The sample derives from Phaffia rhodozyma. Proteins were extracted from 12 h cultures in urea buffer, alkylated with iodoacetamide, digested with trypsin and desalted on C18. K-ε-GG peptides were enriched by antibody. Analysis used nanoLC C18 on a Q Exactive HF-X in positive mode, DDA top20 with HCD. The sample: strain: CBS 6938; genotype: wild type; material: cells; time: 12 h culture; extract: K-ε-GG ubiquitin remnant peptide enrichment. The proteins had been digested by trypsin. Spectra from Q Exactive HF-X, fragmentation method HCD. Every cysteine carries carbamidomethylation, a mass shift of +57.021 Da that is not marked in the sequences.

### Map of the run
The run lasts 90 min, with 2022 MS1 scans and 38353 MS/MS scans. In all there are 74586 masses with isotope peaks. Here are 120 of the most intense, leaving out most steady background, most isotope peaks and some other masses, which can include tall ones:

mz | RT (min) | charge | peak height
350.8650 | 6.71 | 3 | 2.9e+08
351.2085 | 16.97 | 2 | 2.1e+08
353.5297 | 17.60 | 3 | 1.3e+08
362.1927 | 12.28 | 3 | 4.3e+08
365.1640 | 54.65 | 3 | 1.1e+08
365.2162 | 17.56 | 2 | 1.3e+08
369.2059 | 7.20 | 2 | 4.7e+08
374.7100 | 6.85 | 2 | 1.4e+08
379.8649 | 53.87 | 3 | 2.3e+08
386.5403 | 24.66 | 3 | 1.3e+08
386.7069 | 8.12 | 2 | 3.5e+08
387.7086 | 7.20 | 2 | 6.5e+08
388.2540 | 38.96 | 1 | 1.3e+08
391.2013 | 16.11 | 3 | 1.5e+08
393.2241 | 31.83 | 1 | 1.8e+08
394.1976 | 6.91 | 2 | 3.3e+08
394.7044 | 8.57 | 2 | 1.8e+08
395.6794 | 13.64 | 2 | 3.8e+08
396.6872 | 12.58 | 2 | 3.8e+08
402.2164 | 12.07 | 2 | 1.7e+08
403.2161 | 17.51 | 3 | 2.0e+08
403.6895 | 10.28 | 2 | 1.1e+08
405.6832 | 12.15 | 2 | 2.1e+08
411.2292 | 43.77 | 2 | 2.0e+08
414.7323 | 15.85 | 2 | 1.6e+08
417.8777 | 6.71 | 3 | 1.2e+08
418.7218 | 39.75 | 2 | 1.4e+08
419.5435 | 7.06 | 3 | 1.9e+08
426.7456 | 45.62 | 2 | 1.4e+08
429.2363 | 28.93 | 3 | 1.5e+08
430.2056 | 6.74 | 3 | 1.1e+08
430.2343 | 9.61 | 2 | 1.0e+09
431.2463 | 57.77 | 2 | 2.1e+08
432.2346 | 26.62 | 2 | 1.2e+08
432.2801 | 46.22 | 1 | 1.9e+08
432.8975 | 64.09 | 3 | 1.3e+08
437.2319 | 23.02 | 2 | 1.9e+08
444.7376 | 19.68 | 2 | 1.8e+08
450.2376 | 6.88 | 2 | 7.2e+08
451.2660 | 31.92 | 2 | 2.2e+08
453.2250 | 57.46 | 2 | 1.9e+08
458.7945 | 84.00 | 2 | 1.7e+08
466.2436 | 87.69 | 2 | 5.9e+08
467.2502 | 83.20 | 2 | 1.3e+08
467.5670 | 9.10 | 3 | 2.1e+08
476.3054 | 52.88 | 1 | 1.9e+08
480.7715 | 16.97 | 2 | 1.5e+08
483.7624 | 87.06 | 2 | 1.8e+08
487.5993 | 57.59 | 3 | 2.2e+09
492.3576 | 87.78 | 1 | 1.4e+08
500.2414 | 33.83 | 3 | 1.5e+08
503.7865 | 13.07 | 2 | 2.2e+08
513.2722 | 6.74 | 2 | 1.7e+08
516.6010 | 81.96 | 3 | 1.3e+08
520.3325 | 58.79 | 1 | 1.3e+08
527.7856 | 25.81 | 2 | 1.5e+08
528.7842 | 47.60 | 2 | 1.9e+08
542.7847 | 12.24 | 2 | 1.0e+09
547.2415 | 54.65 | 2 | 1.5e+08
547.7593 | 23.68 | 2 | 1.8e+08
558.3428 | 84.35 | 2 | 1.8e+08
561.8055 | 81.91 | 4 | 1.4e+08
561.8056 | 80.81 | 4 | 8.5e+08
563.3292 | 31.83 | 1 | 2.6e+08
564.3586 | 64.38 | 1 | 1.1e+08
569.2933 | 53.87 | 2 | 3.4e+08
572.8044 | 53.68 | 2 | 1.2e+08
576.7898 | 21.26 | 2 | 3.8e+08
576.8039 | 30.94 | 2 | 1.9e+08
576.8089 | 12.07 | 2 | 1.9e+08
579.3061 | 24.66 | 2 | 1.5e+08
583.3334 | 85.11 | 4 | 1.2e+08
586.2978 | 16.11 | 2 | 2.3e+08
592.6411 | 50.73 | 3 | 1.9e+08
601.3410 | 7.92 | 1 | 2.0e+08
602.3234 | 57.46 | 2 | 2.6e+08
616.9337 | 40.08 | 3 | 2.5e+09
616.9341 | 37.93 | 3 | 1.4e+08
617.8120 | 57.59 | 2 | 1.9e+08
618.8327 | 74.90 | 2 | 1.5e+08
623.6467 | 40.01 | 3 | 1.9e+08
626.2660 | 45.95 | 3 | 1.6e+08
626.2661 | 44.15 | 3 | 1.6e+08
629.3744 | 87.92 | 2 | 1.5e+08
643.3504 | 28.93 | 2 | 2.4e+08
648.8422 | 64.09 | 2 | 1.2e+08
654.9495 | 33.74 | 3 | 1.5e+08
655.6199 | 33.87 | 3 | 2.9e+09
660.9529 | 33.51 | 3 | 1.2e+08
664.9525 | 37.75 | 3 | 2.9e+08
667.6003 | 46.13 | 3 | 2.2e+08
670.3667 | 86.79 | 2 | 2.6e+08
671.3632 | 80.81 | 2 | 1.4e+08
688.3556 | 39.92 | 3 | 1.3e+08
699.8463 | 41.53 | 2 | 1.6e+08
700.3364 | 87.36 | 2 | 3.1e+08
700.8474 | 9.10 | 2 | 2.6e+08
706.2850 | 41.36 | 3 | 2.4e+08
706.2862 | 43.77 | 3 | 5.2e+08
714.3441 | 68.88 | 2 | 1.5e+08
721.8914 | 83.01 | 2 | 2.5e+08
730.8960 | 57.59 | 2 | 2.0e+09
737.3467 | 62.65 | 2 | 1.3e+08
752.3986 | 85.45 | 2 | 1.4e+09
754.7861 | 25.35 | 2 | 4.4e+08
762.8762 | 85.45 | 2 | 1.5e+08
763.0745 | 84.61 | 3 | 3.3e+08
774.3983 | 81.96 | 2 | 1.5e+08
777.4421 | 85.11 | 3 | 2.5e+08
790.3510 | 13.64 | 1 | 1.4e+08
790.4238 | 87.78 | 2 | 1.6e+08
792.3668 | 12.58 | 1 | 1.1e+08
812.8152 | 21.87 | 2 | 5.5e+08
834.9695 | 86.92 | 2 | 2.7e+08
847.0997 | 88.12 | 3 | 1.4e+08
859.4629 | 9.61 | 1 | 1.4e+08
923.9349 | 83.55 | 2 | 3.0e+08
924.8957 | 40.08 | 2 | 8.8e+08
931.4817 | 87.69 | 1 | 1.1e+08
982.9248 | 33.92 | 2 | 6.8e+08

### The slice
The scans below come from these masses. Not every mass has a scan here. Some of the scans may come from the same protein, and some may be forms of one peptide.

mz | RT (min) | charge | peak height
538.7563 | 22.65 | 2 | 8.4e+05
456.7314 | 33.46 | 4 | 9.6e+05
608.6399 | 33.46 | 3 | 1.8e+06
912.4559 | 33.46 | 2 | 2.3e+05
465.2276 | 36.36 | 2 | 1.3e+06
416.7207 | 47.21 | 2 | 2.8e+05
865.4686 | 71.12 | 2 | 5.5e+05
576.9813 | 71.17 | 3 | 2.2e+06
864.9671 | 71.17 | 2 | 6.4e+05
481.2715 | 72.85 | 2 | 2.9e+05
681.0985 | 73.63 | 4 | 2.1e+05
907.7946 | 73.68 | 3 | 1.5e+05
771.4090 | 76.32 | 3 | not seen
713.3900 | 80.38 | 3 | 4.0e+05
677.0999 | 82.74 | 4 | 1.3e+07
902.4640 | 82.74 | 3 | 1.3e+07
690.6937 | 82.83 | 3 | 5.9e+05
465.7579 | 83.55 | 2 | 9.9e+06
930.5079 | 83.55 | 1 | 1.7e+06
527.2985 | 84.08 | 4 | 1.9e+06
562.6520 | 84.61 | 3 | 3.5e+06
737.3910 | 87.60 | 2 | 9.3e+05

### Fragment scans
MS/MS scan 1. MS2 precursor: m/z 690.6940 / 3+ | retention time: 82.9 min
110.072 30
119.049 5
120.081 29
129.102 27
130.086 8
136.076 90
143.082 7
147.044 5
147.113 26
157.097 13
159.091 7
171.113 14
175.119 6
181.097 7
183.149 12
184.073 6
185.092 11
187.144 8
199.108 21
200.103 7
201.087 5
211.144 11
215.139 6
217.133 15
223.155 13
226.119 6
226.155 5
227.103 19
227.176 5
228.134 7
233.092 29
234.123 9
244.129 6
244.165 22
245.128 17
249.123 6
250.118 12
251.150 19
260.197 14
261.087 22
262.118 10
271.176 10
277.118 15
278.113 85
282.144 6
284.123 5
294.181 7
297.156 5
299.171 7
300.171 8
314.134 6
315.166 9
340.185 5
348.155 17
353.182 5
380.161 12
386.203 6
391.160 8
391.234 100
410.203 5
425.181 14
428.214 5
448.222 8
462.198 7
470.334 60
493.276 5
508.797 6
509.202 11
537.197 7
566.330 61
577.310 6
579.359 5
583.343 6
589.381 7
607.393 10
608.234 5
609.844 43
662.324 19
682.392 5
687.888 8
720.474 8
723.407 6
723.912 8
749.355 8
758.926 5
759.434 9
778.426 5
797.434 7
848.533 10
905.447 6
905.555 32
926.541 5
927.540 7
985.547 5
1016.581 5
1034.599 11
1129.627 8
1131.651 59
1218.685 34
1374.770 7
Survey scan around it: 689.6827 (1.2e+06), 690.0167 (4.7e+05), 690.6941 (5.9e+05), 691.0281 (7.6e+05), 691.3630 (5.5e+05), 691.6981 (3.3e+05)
Possible identities:
* YNFEAAGVSPEGGALHPLLK: confident
Annotated peaks:
| m/z | ion |
|---|---|
| 110.07 | immonium H |
| 120.08 | immonium F |
| 129.10 | y1-H2O |
| 130.09 | y1-NH3 |
| 136.08 | immonium Y |
| 143.08 | internal AA |
| 147.11 | y1 |
| 157.10 | internal GV |
| 183.15 | internal PL-CO |
| 185.09 | internal SP |
| 187.14 | y3 2+ |
| 199.11 | internal PE-CO |
| 200.10 | internal AAG |
| 201.09 | internal EA |
| 211.14 | internal PL |
| 223.16 | internal LH-CO |
| 226.12 | internal GVS-H2O |
| 227.10 | internal PE |
| 227.18 | internal LL |
| 228.13 | internal AGV |
| 234.12 | internal NF-CO |
| 244.13 | internal GVS |
| 249.12 | internal FE-CO |
| 250.12 | a2 |
| 251.15 | internal LH |
| 260.20 | y2 |
| 261.09 | b2-NH3 |
| 262.12 | internal NF |
| 277.12 | internal FE |
| 278.11 | b2 |
| 284.12 | internal PEG |
| 299.17 | internal AAGV |
| 314.13 | internal SPE |
| 315.17 | internal AGVS |
| 348.16 | internal FEA |
| 391.16 | internal NFE |
| 425.18 | b3 |
| 462.20 | internal NFEA |
| 470.33 | y4 |
| 508.80 | y10-H2O 2+ |
| 537.20 | b4-NH3 |
| 566.33 | y11 2+ |
| 607.39 | y5 |
| 608.23 | b5-NH3 |
| 609.84 | y12 2+ |
| 687.89 | y14 2+ |
| 720.47 | y6 |
| 723.41 | y15 2+ |
| 723.91 | y15 2+ isotope |
| 758.93 | y16 2+ |
| 759.43 | y16 2+ isotope |
| 848.53 | y8 |
| 905.56 | y9 |
| 1016.58 | y10-H2O |
| 1034.60 | y10 |
| 1131.65 | y11 |
| 1218.69 | y12 |
| 1374.77 | y14 |

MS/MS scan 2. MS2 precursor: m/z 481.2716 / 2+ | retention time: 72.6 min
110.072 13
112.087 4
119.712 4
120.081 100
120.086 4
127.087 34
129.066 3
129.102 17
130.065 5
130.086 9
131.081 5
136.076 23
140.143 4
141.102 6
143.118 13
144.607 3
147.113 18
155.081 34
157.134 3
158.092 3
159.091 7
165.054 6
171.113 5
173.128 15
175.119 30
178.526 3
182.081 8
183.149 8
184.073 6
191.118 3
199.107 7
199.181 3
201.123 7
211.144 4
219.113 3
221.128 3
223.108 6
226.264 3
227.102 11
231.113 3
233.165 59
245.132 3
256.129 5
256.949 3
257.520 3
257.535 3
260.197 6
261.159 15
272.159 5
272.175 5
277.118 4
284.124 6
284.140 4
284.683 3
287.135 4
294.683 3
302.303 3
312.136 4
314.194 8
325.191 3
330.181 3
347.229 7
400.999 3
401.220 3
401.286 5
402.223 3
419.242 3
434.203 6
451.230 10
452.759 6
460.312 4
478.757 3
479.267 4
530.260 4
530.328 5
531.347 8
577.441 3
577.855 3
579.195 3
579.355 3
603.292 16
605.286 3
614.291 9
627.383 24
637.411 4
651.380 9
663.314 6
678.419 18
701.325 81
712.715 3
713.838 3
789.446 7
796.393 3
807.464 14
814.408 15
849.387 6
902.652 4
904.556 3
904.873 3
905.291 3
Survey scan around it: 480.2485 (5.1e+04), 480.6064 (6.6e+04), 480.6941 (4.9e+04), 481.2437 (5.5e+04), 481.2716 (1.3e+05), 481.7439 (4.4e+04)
Possible identities:
* GPEFALSIK: confident
Annotated peaks:
| m/z | ion |
|---|---|
| 120.08 | immonium F |
| 127.09 | a2 |
| 129.10 | y1-H2O |
| 130.09 | y1-NH3 |
| 147.11 | y1 |
| 155.08 | b2 |
| 256.13 | a3 |
| 260.20 | y2 |
| 272.16 | internal ALS |
| 284.12 | b3 |
| 347.23 | y3 |
| 452.76 | y8 2+ |
| 460.31 | y4 |
| 531.35 | y5 |
| 678.42 | y6 |
| 789.45 | y7-H2O |
| 807.46 | y7 |
Likely interfering peptide: FLSYFER/2 at m/z 481.24, with y1 175.12, b2 261.16, y3 451.23, y4 614.29, y5 701.33, y6 814.41

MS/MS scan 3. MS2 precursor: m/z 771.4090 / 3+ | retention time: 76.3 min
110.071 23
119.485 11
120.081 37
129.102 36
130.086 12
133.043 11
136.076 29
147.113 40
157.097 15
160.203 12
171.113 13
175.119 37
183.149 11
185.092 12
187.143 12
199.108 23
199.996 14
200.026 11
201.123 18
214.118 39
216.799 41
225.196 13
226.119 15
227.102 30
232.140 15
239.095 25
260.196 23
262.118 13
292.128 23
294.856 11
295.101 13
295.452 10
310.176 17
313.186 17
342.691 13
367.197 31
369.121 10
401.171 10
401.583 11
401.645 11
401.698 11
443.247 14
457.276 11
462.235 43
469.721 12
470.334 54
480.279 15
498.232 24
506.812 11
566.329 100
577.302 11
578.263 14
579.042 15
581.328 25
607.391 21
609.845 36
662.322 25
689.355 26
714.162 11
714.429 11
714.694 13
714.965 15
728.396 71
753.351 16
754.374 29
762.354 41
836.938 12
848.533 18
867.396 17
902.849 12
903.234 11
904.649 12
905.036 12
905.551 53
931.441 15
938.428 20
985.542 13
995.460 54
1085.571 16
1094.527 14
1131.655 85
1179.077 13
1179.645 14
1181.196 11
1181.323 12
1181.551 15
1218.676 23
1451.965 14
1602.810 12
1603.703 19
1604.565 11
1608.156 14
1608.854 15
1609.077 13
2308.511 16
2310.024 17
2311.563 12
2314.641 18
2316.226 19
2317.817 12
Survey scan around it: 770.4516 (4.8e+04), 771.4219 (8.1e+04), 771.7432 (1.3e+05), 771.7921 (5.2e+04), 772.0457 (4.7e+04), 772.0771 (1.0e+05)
Relative to scan 1, the neutral mass is about 242.14 Da heavier. The peaks in common include scan 1's y4, y5, y8, y9, y11, y11 2+, y12 and y12 2+.
Possible identities:
* K(gg)YNFEAAGVSPEGGALHPLLK: confident
Annotated peaks:
| m/z | ion |
|---|---|
| 110.07 | immonium H |
| 120.08 | immonium F |
| 129.10 | y1-H2O |
| 130.09 | y1-NH3 |
| 136.08 | immonium Y |
| 147.11 | y1 |
| 187.14 | y3 2+ |
| 260.20 | y2 |
| 469.72 | b7 2+ |
| 470.33 | y4 |
| 498.23 | b8 2+ |
| 566.33 | y11 2+ |
| 607.39 | y5 |
| 609.85 | y12 2+ |
| 848.53 | y8 |
| 867.40 | b6 |
| 905.55 | y9 |
| 938.43 | b7 |
| 995.46 | b8 |
| 1094.53 | b9 |
| 1131.66 | y11 |
| 1181.55 | b10 |
| 1218.68 | y12 |

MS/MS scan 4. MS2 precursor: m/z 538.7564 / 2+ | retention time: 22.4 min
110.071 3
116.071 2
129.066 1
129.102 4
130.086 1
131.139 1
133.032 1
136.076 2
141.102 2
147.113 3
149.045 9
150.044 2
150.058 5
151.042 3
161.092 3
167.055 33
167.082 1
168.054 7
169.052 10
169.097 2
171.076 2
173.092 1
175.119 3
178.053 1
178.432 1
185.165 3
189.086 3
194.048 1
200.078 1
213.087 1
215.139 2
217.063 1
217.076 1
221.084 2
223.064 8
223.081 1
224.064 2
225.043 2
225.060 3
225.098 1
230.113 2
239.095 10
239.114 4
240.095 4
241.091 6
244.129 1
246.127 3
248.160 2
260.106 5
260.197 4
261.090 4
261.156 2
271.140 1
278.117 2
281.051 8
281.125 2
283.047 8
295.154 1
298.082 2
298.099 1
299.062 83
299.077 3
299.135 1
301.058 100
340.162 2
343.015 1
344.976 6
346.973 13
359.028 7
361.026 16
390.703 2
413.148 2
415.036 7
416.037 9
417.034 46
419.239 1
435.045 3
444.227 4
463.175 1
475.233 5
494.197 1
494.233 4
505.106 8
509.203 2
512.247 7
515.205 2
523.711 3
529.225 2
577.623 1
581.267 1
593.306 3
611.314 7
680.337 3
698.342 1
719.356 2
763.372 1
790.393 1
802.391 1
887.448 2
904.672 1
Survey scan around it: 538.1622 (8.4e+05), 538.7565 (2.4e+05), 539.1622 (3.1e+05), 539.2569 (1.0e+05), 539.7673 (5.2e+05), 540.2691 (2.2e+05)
Possible identities:
* THTTAVSTQM: fairly confident
Annotated peaks:
| m/z | ion |
|---|---|
| 110.07 | immonium H |
| 150.06 | y1 |
| 239.11 | b2 |
| 260.11 | y2-H2O |
| 261.09 | y2-NH3 |
| 278.12 | y2 |
| 340.16 | b3 |
| 494.23 | b5-H2O |
| 512.25 | b5 |
| 593.31 | b6-H2O |
| 611.31 | b6 |
| 680.34 | b7-H2O |
| 698.34 | b7 |

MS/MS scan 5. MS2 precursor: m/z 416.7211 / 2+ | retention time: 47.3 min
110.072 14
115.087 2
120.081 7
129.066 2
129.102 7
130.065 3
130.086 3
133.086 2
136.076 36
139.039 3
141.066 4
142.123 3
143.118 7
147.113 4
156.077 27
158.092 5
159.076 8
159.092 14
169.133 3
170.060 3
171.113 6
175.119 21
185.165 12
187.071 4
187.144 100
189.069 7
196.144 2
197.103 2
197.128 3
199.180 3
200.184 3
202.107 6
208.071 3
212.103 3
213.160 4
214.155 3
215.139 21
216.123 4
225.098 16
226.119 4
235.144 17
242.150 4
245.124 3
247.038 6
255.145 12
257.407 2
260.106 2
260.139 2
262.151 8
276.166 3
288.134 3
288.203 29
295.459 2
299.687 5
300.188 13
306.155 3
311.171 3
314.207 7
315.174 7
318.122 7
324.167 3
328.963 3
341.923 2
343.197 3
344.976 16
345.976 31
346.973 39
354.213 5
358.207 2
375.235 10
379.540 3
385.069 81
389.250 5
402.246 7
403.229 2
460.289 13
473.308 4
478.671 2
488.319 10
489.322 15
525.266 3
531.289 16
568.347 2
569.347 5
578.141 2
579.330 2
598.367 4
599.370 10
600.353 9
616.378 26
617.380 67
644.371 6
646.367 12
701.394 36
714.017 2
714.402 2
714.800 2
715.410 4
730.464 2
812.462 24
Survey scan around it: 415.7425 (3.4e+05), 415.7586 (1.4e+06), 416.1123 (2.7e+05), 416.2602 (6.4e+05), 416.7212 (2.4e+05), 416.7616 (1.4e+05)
Possible identities:
* MGIENLR: fairly confident
Annotated peaks:
| m/z | ion |
|---|---|
| 158.09 | y1-NH3 |
| 175.12 | y1 |
| 189.07 | b2 |
| 288.20 | y2 |
| 402.25 | y3 |
| 531.29 | y4 |
| 644.37 | y5 |
| 701.39 | y6 |
Likely interfering peptide: TIQILSR/2 at m/z 415.76, with b2 215.14, y2 262.15, b3 343.20, y3 375.24, y4 488.32, y5 616.38

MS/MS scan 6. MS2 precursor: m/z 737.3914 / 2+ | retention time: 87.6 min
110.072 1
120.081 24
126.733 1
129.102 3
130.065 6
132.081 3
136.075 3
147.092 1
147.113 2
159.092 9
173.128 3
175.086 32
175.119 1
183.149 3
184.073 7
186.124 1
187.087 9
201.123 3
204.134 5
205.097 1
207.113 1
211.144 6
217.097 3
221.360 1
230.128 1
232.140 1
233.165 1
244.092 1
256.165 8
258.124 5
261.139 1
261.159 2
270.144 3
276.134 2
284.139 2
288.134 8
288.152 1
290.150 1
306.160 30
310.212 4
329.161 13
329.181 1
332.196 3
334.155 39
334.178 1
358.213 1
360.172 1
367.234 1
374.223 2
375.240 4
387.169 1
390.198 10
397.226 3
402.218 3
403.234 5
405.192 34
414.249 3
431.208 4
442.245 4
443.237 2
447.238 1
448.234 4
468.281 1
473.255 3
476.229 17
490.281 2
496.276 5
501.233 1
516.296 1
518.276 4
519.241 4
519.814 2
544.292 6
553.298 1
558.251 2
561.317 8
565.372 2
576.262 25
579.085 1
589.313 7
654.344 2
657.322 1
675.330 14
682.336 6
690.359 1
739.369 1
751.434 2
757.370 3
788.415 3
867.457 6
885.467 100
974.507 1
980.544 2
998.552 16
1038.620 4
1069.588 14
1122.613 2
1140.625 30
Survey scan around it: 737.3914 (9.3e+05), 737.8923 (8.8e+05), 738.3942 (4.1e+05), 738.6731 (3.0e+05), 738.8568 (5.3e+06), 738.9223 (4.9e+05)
Possible identities:
* FWAALPLVGEGEGK: confident
Annotated peaks:
| m/z | ion |
|---|---|
| 120.08 | immonium F |
| 129.10 | y1-H2O |
| 147.11 | y1 |
| 159.09 | immonium W |
| 183.15 | internal LP-CO |
| 186.12 | y2-H2O |
| 204.13 | y2 |
| 211.14 | internal LP |
| 230.13 | internal WA-CO |
| 244.09 | internal GEG |
| 256.17 | internal AAL |
| 258.12 | internal WA |
| 306.16 | a2 |
| 310.21 | internal PLV |
| 329.16 | y7-H2O 2+ |
| 334.16 | b2 |
| 367.23 | internal PLVG |
| 390.20 | y4 |
| 405.19 | b3 |
| 442.25 | internal WAAL |
| 443.24 | y9 2+ |
| 448.23 | a4 |
| 476.23 | b4 |
| 496.28 | internal PLVGE |
| 501.23 | y5-H2O |
| 519.24 | y5 |
| 553.30 | internal PLVGEG |
| 558.25 | y6-H2O |
| 561.32 | a5 |
| 576.26 | y6 |
| 589.31 | b5 |
| 657.32 | y7-H2O |
| 675.33 | y7 |
| 788.42 | y8 |
| 867.46 | y9-H2O |
| 885.47 | y9 |
| 980.54 | y10-H2O |
| 998.55 | y10 |
| 1069.59 | y11 |
| 1122.61 | y12-H2O |
| 1140.63 | y12 |

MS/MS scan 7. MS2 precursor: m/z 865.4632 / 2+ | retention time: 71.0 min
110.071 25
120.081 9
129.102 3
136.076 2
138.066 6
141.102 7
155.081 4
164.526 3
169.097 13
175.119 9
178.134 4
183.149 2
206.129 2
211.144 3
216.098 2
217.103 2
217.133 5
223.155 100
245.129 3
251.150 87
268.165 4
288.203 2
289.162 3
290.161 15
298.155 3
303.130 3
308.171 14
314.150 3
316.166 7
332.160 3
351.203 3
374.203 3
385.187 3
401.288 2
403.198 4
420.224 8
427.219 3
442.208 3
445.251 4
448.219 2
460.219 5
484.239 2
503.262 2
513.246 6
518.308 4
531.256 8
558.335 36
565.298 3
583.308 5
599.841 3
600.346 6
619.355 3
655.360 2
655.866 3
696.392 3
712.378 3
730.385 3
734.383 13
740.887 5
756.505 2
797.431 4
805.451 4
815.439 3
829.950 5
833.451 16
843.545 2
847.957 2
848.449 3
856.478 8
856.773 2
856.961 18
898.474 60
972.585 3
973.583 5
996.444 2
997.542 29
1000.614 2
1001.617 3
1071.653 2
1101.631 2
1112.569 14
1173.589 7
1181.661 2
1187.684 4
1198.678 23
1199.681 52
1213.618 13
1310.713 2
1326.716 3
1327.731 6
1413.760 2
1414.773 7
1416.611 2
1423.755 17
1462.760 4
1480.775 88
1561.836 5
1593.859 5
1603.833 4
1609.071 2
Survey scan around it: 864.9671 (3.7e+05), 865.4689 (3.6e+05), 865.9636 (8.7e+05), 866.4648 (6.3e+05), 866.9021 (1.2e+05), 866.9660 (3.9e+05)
Possible identities:
* APFSQ(deam)PESEK(gg)LLLR: tentative
* APFSQPESEK(gg)LLLR via the M+1 peak: doubtful
Annotated peaks for the first candidate:
| m/z | ion |
|---|---|
| 120.08 | immonium F |
| 141.10 | a2 |
| 169.10 | b2 |
| 175.12 | y1 |
| 288.20 | y2 |
| 298.16 | b3-H2O |
| 316.17 | b3 |
| 385.19 | b4-H2O |
| 401.29 | y3 |
| 403.20 | b4 |
| 599.84 | y9 2+ |
| 655.36 | y10-H2O 2+ |
| 655.87 | y10-H2O 2+ isotope |
| 756.51 | y5 |
| 829.95 | y13 2+ |
| 972.59 | y7 |
| 1101.63 | y8 |
| 1181.66 | y9-NH3 |
| 1198.68 | y9 |
| 1310.71 | y10-NH3 |
| 1327.73 | y10 |
| 1561.84 | y12 |

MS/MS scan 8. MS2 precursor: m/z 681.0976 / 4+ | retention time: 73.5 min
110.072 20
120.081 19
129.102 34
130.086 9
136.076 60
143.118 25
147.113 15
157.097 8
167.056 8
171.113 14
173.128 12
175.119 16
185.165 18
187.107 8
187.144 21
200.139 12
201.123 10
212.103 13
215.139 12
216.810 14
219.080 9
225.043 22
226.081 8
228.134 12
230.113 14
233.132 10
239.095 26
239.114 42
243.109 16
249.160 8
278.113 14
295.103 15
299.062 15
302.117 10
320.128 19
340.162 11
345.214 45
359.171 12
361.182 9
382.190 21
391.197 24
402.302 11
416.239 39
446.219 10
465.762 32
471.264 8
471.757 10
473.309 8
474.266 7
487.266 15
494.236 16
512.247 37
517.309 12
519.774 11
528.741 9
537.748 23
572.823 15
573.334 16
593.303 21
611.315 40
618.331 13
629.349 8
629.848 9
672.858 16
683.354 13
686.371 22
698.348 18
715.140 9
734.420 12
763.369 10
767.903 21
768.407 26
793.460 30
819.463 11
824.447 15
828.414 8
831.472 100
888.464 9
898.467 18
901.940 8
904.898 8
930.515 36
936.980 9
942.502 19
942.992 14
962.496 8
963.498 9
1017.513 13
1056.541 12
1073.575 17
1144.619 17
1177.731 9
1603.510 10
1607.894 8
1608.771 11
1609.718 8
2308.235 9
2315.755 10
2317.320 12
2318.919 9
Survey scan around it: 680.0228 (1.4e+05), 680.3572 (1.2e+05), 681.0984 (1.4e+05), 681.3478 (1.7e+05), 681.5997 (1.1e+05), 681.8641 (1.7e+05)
Relative to scan 4, this peptide measures about 1644.86 Da heavier. Shared peaks include scan 4's b2, b3, b5, b6 and b7.
Possible identities:
* THTTAVSTQM(ox)LYNLANQPGGFKPTK: confident
Annotated peaks:
| m/z | ion |
|---|---|
| 110.07 | immonium H |
| 120.08 | immonium F |
| 129.10 | y1-H2O |
| 130.09 | y1-NH3 |
| 136.08 | immonium Y |
| 143.12 | internal AV-CO |
| 147.11 | y1 |
| 171.11 | internal AV |
| 187.11 | internal VS |
| 200.14 | internal NL-CO |
| 212.10 | b4-H2O 2+ |
| 228.13 | internal NL |
| 230.11 | internal TQ |
| 239.11 | b2 |
| 243.11 | internal NQ |
| 278.11 | internal YN |
| 340.16 | b3 |
| 345.21 | y3 |
| 359.17 | internal PGGF |
| 391.20 | b8-H2O 2+ |
| 416.24 | y8 2+ |
| 471.26 | y9-H2O 2+ |
| 471.76 | y9-NH3 2+ |
| 473.31 | y4 |
| 487.27 | internal PGGFK |
| 494.24 | b5-H2O |
| 512.25 | b5 |
| 528.74 | b10-H2O 2+ |
| 537.75 | b10 2+ |
| 593.30 | b6-H2O |
| 611.32 | b6 |
| 629.35 | y12 2+ |
| 629.85 | y12 2+ isotope |
| 686.37 | y13 2+ |
| 698.35 | b7 |
| 734.42 | y7 |
| 767.90 | y14 2+ |
| 768.41 | y14 2+ isotope |
| 824.45 | y15 2+ |
| 831.47 | y8 |
| 942.50 | y9-NH3 |
| 1056.54 | y10-NH3 |
| 1073.58 | y10 |
| 1144.62 | y11 |

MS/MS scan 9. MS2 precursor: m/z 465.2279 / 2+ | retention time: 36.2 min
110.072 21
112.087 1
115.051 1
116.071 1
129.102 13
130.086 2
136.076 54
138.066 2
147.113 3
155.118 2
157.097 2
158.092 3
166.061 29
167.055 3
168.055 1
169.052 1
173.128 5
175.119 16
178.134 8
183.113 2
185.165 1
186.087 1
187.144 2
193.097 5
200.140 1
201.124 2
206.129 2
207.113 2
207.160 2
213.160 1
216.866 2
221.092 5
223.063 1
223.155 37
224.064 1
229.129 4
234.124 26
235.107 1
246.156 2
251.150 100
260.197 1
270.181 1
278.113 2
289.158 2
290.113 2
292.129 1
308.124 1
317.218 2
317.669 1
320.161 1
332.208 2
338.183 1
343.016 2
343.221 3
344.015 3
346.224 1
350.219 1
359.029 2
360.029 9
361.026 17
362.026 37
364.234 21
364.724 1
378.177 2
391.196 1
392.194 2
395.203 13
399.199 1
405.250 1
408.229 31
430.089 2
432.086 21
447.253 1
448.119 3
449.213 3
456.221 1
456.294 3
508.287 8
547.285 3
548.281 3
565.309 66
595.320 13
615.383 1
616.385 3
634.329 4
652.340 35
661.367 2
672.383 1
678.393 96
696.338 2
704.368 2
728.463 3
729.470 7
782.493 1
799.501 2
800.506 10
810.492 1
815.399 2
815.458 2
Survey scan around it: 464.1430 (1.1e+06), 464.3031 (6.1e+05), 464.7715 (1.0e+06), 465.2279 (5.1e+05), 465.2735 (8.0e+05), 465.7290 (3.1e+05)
Possible identities:
* GGYGSIGYR: confident
Annotated peaks:
| m/z | ion |
|---|---|
| 112.09 | immonium R-NH3 |
| 115.05 | b2 |
| 136.08 | immonium Y |
| 158.09 | y1-NH3 |
| 175.12 | y1 |
| 278.11 | b3 |
| 289.16 | y5-H2O 2+ |
| 317.67 | y6-H2O 2+ |
| 338.18 | y2 |
| 378.18 | y3-NH3 |
| 395.20 | y3 |
| 399.20 | y7-H2O 2+ |
| 456.22 | p-H2O 2+ |
| 508.29 | y4 |
| 595.32 | y5 |
| 634.33 | y6-H2O |
| 652.34 | y6 |
| 815.40 | y7 |
Likely interfering peptide: KALANLGLK/2 at m/z 464.30, with y1 147.11, b2 200.14, y2 260.20, y3 317.22, y6 615.38, y7 728.46, y8 799.50

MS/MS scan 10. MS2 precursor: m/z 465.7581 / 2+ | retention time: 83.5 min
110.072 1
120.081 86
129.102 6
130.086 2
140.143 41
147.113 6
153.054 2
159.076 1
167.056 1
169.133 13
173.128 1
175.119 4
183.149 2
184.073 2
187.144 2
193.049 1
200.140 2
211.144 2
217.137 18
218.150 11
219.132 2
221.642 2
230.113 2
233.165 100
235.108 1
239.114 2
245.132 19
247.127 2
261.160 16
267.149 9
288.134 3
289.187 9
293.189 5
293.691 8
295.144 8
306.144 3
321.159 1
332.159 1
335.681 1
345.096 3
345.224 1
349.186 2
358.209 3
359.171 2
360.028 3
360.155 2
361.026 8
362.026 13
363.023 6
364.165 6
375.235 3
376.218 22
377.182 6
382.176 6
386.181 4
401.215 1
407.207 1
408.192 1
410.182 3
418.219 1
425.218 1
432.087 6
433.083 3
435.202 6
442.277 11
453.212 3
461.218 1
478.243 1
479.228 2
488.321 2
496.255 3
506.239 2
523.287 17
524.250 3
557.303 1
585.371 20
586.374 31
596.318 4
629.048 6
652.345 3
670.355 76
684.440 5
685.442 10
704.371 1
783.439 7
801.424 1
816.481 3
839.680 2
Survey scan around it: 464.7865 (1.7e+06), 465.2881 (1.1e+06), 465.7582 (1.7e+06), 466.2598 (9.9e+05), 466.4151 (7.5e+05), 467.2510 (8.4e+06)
Possible identities:
* FIFFSAAK: confident
Annotated peaks:
| m/z | ion |
|---|---|
| 120.08 | immonium F |
| 129.10 | y1-H2O |
| 130.09 | y1-NH3 |
| 147.11 | y1 |
| 159.08 | internal SA |
| 200.14 | y2-H2O |
| 218.15 | y2 |
| 230.11 | internal SAA |
| 233.17 | a2 |
| 235.11 | internal FS |
| 261.16 | b2 |
| 267.15 | internal FF-CO |
| 288.13 | internal FSA-H2O |
| 289.19 | y3 |
| 295.14 | internal FF |
| 306.14 | internal FSA |
| 335.68 | y6 2+ |
| 358.21 | y4-H2O |
| 364.17 | internal FFS-H2O |
| 376.22 | y4 |
| 377.18 | internal FSAA |
| 382.18 | internal FFS |
| 453.21 | internal FFSA |
| 523.29 | y5 |
| 652.35 | y6-H2O |
| 670.36 | y6 |
| 783.44 | y7 |

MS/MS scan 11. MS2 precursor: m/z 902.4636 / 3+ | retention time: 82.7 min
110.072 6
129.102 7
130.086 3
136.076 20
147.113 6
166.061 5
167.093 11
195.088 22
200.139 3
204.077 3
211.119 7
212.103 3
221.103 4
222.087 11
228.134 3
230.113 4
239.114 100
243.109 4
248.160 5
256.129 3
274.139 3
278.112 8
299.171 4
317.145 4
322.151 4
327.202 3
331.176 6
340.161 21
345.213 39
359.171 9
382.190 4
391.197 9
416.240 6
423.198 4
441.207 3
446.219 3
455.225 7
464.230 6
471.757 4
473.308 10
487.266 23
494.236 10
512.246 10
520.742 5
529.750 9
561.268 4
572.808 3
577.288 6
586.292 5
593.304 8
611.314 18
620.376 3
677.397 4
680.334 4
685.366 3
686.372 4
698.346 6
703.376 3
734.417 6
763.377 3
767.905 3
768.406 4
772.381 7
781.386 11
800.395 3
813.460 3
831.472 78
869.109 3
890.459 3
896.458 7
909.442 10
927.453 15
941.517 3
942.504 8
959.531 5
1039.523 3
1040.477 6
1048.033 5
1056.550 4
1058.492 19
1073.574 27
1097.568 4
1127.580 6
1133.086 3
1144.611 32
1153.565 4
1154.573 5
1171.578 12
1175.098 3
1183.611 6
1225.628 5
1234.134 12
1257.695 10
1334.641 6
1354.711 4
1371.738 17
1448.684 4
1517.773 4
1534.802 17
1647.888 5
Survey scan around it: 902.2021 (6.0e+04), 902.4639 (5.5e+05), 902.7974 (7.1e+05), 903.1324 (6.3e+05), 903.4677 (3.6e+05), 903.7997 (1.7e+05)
Against scan 8, the neutral mass is about 15.99 Da lighter. The peaks in common include scan 8's y4, y7, y8, y8 2+, y10, y11, y13 2+ and y14 2+. Shifted by that mass, divided by the ion's charge: that scan's b10 2+ to 529.75.
Possible identities:
* THTTAVSTQMLYNLANQPGGFKPTK: confident
Annotated peaks:
| m/z | ion |
|---|---|
| 110.07 | immonium H |
| 129.10 | y1-H2O |
| 130.09 | y1-NH3 |
| 136.08 | immonium Y |
| 147.11 | y1 |
| 200.14 | internal NL-CO |
| 211.12 | a2 |
| 212.10 | b4-H2O 2+ |
| 221.10 | b2-H2O |
| 228.13 | internal NL |
| 230.11 | internal TQ |
| 239.11 | b2 |
| 243.11 | internal NQ |
| 248.16 | y2 |
| 256.13 | internal TTA-H2O |
| 274.14 | internal TTA |
| 278.11 | internal YN |
| 299.17 | internal NLA |
| 317.15 | internal STQ |
| 322.15 | b3-H2O |
| 327.20 | y3-H2O |
| 340.16 | b3 |
| 345.21 | y3 |
| 359.17 | internal PGGF |
| 391.20 | b8-H2O 2+ |
| 416.24 | y8 2+ |
| 423.20 | b4-H2O |
| 441.21 | b4 |
| 455.23 | b9-H2O 2+ |
| 464.23 | b9 2+ |
| 471.76 | y9-NH3 2+ |
| 473.31 | y4 |
| 487.27 | internal PGGFK |
| 494.24 | b5-H2O |
| 512.25 | b5 |
| 520.74 | b10-H2O 2+ |
| 529.75 | b10 2+ |
| 572.81 | y11 2+ |
| 577.29 | b11-H2O 2+ |
| 586.29 | b11 2+ |
| 593.30 | b6-H2O |
| 611.31 | b6 |
| 620.38 | y5 |
| 677.40 | y6 |
| 680.33 | b7-H2O |
| 686.37 | y13 2+ |
| 698.35 | b7 |
| 734.42 | y7 |
| 767.91 | y14 2+ |
| 768.41 | y14 2+ isotope |
| 772.38 | b14-H2O 2+ |
| 781.39 | b14 2+ |
| 813.46 | y8-H2O |
| 831.47 | y8 |
| 896.46 | p-H2O 3+ |
| 909.44 | b9-H2O |
| 927.45 | b9 |
| 941.52 | y9-H2O |
| 942.50 | y9-NH3 |
| 959.53 | y9 |
| 1039.52 | y19-NH3 2+ |
| 1040.48 | b10-H2O |
| 1048.03 | y19 2+ |
| 1056.55 | y10-NH3 |
| 1058.49 | b10 |
| 1073.57 | y10 |
| 1097.57 | y20 2+ |
| 1127.58 | y11-NH3 |
| 1133.09 | y21 2+ |
| 1144.61 | y11 |
| 1153.57 | b11-H2O |
| 1154.57 | b11-H2O isotope |
| 1171.58 | b11 |
| 1175.10 | y22-NH3 2+ |
| 1183.61 | y22 2+ |
| 1225.63 | y23-NH3 2+ |
| 1234.13 | y23 2+ |
| 1257.70 | y12 |
| 1334.64 | b12 |
| 1354.71 | y13-NH3 |
| 1371.74 | y13 |
| 1448.68 | b13 |
| 1517.77 | y14-NH3 |
| 1534.80 | y14 |
| 1647.89 | y15 |

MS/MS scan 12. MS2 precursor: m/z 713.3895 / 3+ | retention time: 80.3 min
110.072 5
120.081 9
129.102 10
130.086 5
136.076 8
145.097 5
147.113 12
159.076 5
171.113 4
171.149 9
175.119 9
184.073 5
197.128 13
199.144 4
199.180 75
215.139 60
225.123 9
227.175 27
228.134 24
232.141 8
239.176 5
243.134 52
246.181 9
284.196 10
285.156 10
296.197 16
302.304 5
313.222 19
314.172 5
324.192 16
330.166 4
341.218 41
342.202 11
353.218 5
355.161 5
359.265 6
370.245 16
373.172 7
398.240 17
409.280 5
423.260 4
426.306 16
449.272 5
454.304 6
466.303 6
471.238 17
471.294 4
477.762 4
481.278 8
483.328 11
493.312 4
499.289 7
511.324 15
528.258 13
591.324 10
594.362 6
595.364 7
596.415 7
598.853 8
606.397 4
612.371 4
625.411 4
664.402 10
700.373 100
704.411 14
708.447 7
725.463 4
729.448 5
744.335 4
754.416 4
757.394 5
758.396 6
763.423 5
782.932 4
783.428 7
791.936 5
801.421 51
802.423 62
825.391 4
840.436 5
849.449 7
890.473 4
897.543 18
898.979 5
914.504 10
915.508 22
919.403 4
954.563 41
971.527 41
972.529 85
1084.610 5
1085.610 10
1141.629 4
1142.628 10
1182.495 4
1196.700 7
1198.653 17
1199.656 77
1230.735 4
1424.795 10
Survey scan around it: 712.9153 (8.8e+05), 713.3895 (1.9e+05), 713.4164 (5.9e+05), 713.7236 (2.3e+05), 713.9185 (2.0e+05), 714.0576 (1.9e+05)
Possible identities:
* ELVVDGTPMK(gg)GPAEQIIVK: confident
Annotated peaks:
| m/z | ion |
|---|---|
| 129.10 | y1-H2O |
| 130.09 | y1-NH3 |
| 147.11 | y1 |
| 215.14 | a2 |
| 225.12 | b2-H2O |
| 243.13 | b2 |
| 246.18 | y2 |
| 314.17 | internal VVD |
| 324.19 | b3-H2O |
| 342.20 | b3 |
| 355.16 | internal GPAE |
| 359.27 | y3 |
| 373.17 | internal VDGT |
| 423.26 | b4-H2O |
| 449.27 | y8 2+ |
| 454.30 | internal QIIV |
| 471.24 | internal PMK(gg) |
| 528.26 | internal PMK(gg)G |
| 598.85 | y10 2+ |
| 729.45 | y6 |
| 754.42 | y13-H2O 2+ |
| 763.42 | y13 2+ |
| 782.93 | y14-H2O 2+ |
| 783.43 | y14-NH3 2+ |
| 791.94 | y14 2+ |
| 825.39 | b15-NH3 2+ |
| 840.44 | y15-H2O 2+ |
| 849.45 | y15 2+ |
| 890.47 | y16-NH3 2+ |
| 897.54 | y8 |
| 898.98 | y16 2+ |
| 954.56 | y9 |
| 1196.70 | y10 |
| 1424.80 | y12 |

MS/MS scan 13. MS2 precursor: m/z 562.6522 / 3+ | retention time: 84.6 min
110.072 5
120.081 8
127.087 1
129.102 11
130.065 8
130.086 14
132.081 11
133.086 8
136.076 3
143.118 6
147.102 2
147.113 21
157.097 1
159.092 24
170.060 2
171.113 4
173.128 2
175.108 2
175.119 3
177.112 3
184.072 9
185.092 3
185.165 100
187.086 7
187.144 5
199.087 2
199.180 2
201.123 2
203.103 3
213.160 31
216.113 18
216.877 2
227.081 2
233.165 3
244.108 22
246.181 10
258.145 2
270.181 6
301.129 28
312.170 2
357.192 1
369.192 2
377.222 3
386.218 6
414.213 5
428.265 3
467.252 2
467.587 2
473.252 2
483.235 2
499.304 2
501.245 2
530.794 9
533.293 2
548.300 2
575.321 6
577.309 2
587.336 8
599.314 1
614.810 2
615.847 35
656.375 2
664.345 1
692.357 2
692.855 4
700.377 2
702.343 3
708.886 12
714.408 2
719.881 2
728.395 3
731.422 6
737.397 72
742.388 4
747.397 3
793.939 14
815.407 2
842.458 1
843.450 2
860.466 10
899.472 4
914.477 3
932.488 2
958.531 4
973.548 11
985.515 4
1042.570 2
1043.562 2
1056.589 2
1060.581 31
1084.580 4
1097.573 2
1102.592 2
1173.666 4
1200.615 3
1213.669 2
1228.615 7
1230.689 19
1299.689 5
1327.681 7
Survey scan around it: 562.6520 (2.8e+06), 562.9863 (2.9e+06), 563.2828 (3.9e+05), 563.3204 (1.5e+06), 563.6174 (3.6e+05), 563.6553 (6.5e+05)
Possible identities:
* VLGWGLSLERPTMVK: confident
Annotated peaks:
| m/z | ion |
|---|---|
| 129.10 | y1-H2O |
| 130.09 | y1-NH3 |
| 143.12 | internal LG-CO |
| 147.11 | y1 |
| 159.09 | immonium W |
| 171.11 | internal LG |
| 173.13 | internal LS-CO |
| 185.17 | a2 |
| 201.12 | internal LS |
| 213.16 | b2 |
| 216.11 | internal GW-CO |
| 244.11 | internal GW |
| 246.18 | y2 |
| 258.15 | internal GLS |
| 270.18 | b3 |
| 301.13 | internal GWG |
| 357.19 | internal LGW |
| 377.22 | y3 |
| 414.21 | internal LGWG |
| 530.79 | y9 2+ |
| 575.32 | y5 |
| 587.34 | y10 2+ |
| 615.85 | y11 2+ |
| 700.38 | y12-NH3 2+ |
| 708.89 | y12 2+ |
| 728.40 | y13-H2O 2+ |
| 731.42 | y6 |
| 737.40 | y13 2+ |
| 793.94 | y14 2+ |
| 842.46 | y7-H2O |
| 860.47 | y7 |
| 973.55 | y8 |
| 1042.57 | y9-H2O |
| 1043.56 | y9-NH3 |
| 1060.58 | y9 |
| 1173.67 | y10 |
| 1213.67 | y11-NH3 |
| 1230.69 | y11 |

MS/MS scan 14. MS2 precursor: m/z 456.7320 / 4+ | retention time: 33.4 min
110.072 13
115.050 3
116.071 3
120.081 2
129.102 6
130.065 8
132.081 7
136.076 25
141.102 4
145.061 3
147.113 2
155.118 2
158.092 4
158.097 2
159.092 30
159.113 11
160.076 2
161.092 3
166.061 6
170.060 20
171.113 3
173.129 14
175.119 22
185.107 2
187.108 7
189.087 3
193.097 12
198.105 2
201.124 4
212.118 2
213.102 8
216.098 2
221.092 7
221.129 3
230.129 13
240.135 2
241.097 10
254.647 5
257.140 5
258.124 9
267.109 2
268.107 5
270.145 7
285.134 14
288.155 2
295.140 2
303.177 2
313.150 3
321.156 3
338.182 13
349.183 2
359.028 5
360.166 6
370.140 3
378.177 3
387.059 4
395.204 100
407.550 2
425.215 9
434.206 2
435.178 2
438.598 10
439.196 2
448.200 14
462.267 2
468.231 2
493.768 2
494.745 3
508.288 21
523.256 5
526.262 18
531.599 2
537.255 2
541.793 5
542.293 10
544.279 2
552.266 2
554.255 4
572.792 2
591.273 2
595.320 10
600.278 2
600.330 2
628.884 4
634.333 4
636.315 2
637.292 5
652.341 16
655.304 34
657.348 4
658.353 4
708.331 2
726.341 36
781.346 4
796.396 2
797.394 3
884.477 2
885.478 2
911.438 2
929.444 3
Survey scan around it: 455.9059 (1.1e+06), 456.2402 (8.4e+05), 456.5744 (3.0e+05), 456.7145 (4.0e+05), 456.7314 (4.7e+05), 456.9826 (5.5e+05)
Compared with scan 9, the neutral mass is about 894.46 Da heavier. Shared peaks include that scan's y1, y2, y3, y4, y5 and y6.
Possible identities:
* VSTVHEK(gg)GGYGSIGYR: confident
Annotated peaks:
| m/z | ion |
|---|---|
| 110.07 | immonium H |
| 136.08 | immonium Y |
| 158.09 | y1-NH3 |
| 159.11 | a2 |
| 175.12 | y1 |
| 187.11 | b2 |
| 198.11 | y3 2+ |
| 254.65 | y4 2+ |
| 270.15 | b3-H2O |
| 288.16 | b3 |
| 321.16 | y2-NH3 |
| 338.18 | y2 |
| 378.18 | y3-NH3 |
| 395.20 | y3 |
| 468.23 | b8-NH3 2+ |
| 508.29 | y4 |
| 595.32 | y5 |
| 634.33 | y6-H2O |
| 652.34 | y6 |
| 797.39 | y7-H2O |
| 911.44 | y9-H2O |
| 929.44 | y9 |
Likely interfering peptide: WAETSYR/2 at m/z 456.71, with b2 258.12, y3 425.22, y4 526.26, y5 655.30, y6 726.34

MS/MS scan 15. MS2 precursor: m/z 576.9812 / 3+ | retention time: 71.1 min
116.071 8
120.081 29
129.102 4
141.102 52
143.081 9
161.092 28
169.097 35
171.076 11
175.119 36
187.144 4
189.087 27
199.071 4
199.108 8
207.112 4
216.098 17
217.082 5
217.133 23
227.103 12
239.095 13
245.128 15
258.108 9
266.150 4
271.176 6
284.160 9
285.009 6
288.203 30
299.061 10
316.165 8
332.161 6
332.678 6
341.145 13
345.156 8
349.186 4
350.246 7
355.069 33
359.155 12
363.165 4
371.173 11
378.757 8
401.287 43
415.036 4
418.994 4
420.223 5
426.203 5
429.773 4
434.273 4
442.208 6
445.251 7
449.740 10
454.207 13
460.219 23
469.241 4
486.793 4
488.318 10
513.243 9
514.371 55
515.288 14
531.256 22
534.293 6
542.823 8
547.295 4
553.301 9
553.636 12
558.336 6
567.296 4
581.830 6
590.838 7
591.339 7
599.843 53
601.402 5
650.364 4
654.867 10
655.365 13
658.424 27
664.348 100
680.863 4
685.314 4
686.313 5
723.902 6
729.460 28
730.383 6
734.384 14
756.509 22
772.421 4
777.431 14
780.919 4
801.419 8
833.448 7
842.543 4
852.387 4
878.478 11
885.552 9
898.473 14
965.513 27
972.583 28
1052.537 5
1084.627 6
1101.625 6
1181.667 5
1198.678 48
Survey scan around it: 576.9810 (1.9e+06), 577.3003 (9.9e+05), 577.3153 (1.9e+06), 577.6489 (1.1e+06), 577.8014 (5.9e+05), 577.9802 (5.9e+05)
Possible identities:
* APFSQPESEK(gg)LLLR: confident
Annotated peaks:
| m/z | ion |
|---|---|
| 120.08 | immonium F |
| 141.10 | a2 |
| 169.10 | b2 |
| 175.12 | y1 |
| 189.09 | internal ES-CO |
| 199.07 | internal ES-H2O |
| 199.11 | internal PE-CO |
| 216.10 | internal SQ |
| 217.08 | internal ES |
| 217.13 | internal PF-CO |
| 227.10 | internal PE |
| 245.13 | internal PF |
| 271.18 | y2-NH3 |
| 288.20 | y2 |
| 316.17 | b3 |
| 332.16 | internal PFS |
| 345.16 | internal FSQ-H2O |
| 363.17 | internal FSQ |
| 378.76 | y5 2+ |
| 401.29 | y3 |
| 434.27 | y6-H2O 2+ |
| 460.22 | internal PFSQ |
| 486.79 | y7 2+ |
| 513.24 | b5-H2O |
| 514.37 | y4 |
| 531.26 | b5 |
| 553.30 | y13 3+ |
| 553.64 | y13 3+ isotope |
| 590.84 | y9-H2O 2+ |
| 591.34 | y9-H2O 2+ isotope |
| 599.84 | y9 2+ |
| 654.87 | y10-H2O 2+ |
| 655.37 | y10-NH3 2+ |
| 685.31 | internal PESEK(gg) |
| 686.31 | internal PFSQPE |
| 756.51 | y5 |
| 780.92 | y12 2+ |
| 885.55 | y6 |
| 972.58 | y7 |
| 1101.63 | y8 |
| 1198.68 | y9 |
Likely interfering peptide: HIGPLTDVPAGDIGVGGR/3 at m/z 577.64, with y5 445.25, y6 558.34, y8 730.38, b7 734.38, y9 801.42, b8 833.45, y10 898.47

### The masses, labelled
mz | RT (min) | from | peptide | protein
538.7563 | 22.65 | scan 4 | THTTAVSTQM | phenylalanine--tRNA ligase (A0A0F7SWM0)
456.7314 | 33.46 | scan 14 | VSTVHEK(gg)GGYGSIGYR | phenylalanine--tRNA ligase (A0A0F7SWM0)
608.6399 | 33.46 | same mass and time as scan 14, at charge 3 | VSTVHEK(gg)GGYGSIGYR | phenylalanine--tRNA ligase (A0A0F7SWM0)
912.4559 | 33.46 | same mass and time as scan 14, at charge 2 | VSTVHEK(gg)GGYGSIGYR | phenylalanine--tRNA ligase (A0A0F7SWM0)
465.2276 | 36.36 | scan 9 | GGYGSIGYR | phenylalanine--tRNA ligase (A0A0F7SWM0)
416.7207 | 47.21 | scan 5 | MGIENLR | phenylalanine--tRNA ligase (A0A0F7SWM0)
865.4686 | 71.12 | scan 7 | APFSQ(deam)PESEK(gg)LLLR (uncertain) | phenylalanine--tRNA ligase (A0A0F7SWM0)
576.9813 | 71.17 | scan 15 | APFSQPESEK(gg)LLLR | phenylalanine--tRNA ligase (A0A0F7SWM0)
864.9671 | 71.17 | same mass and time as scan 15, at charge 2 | APFSQPESEK(gg)LLLR | phenylalanine--tRNA ligase (A0A0F7SWM0)
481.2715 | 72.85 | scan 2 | GPEFALSIK | phenylalanine--tRNA ligase (A0A0F7SWM0)
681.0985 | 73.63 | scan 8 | THTTAVSTQM(ox)LYNLANQPGGFKPTK | phenylalanine--tRNA ligase (A0A0F7SWM0)
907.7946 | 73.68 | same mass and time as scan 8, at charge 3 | THTTAVSTQM(ox)LYNLANQPGGFKPTK | phenylalanine--tRNA ligase (A0A0F7SWM0)
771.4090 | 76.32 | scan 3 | K(gg)YNFEAAGVSPEGGALHPLLK | phenylalanine--tRNA ligase (A0A0F7SWM0)
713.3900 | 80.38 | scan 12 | ELVVDGTPMK(gg)GPAEQIIVK | phenylalanine--tRNA ligase (A0A0F7SWM0)
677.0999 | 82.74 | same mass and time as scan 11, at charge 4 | THTTAVSTQMLYNLANQPGGFKPTK | phenylalanine--tRNA ligase (A0A0F7SWM0)
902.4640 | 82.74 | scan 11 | THTTAVSTQMLYNLANQPGGFKPTK | phenylalanine--tRNA ligase (A0A0F7SWM0)
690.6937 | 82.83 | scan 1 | YNFEAAGVSPEGGALHPLLK | phenylalanine--tRNA ligase (A0A0F7SWM0)
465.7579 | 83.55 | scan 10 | FIFFSAAK | phenylalanine--tRNA ligase (A0A0F7SWM0)
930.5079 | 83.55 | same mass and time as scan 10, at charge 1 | FIFFSAAK | phenylalanine--tRNA ligase (A0A0F7SWM0)
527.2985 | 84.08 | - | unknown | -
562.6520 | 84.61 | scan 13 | VLGWGLSLERPTMVK | phenylalanine--tRNA ligase (A0A0F7SWM0)
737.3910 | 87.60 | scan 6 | FWAALPLVGEGEGK | phenylalanine--tRNA ligase (A0A0F7SWM0)

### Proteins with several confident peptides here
- Scans 1, 2, 3, 4, 5, 6, 7, 8, 9, 10, 11, 12, 13, 14 and 15: 13 peptides of phenylalanine--tRNA ligase (A0A0F7SWM0, Phaffia rhodozyma). These scans cover residues 30-48, 89-102, 181-197, 221-241, 308-362, 411-417 and 467-481 of its 513 residues.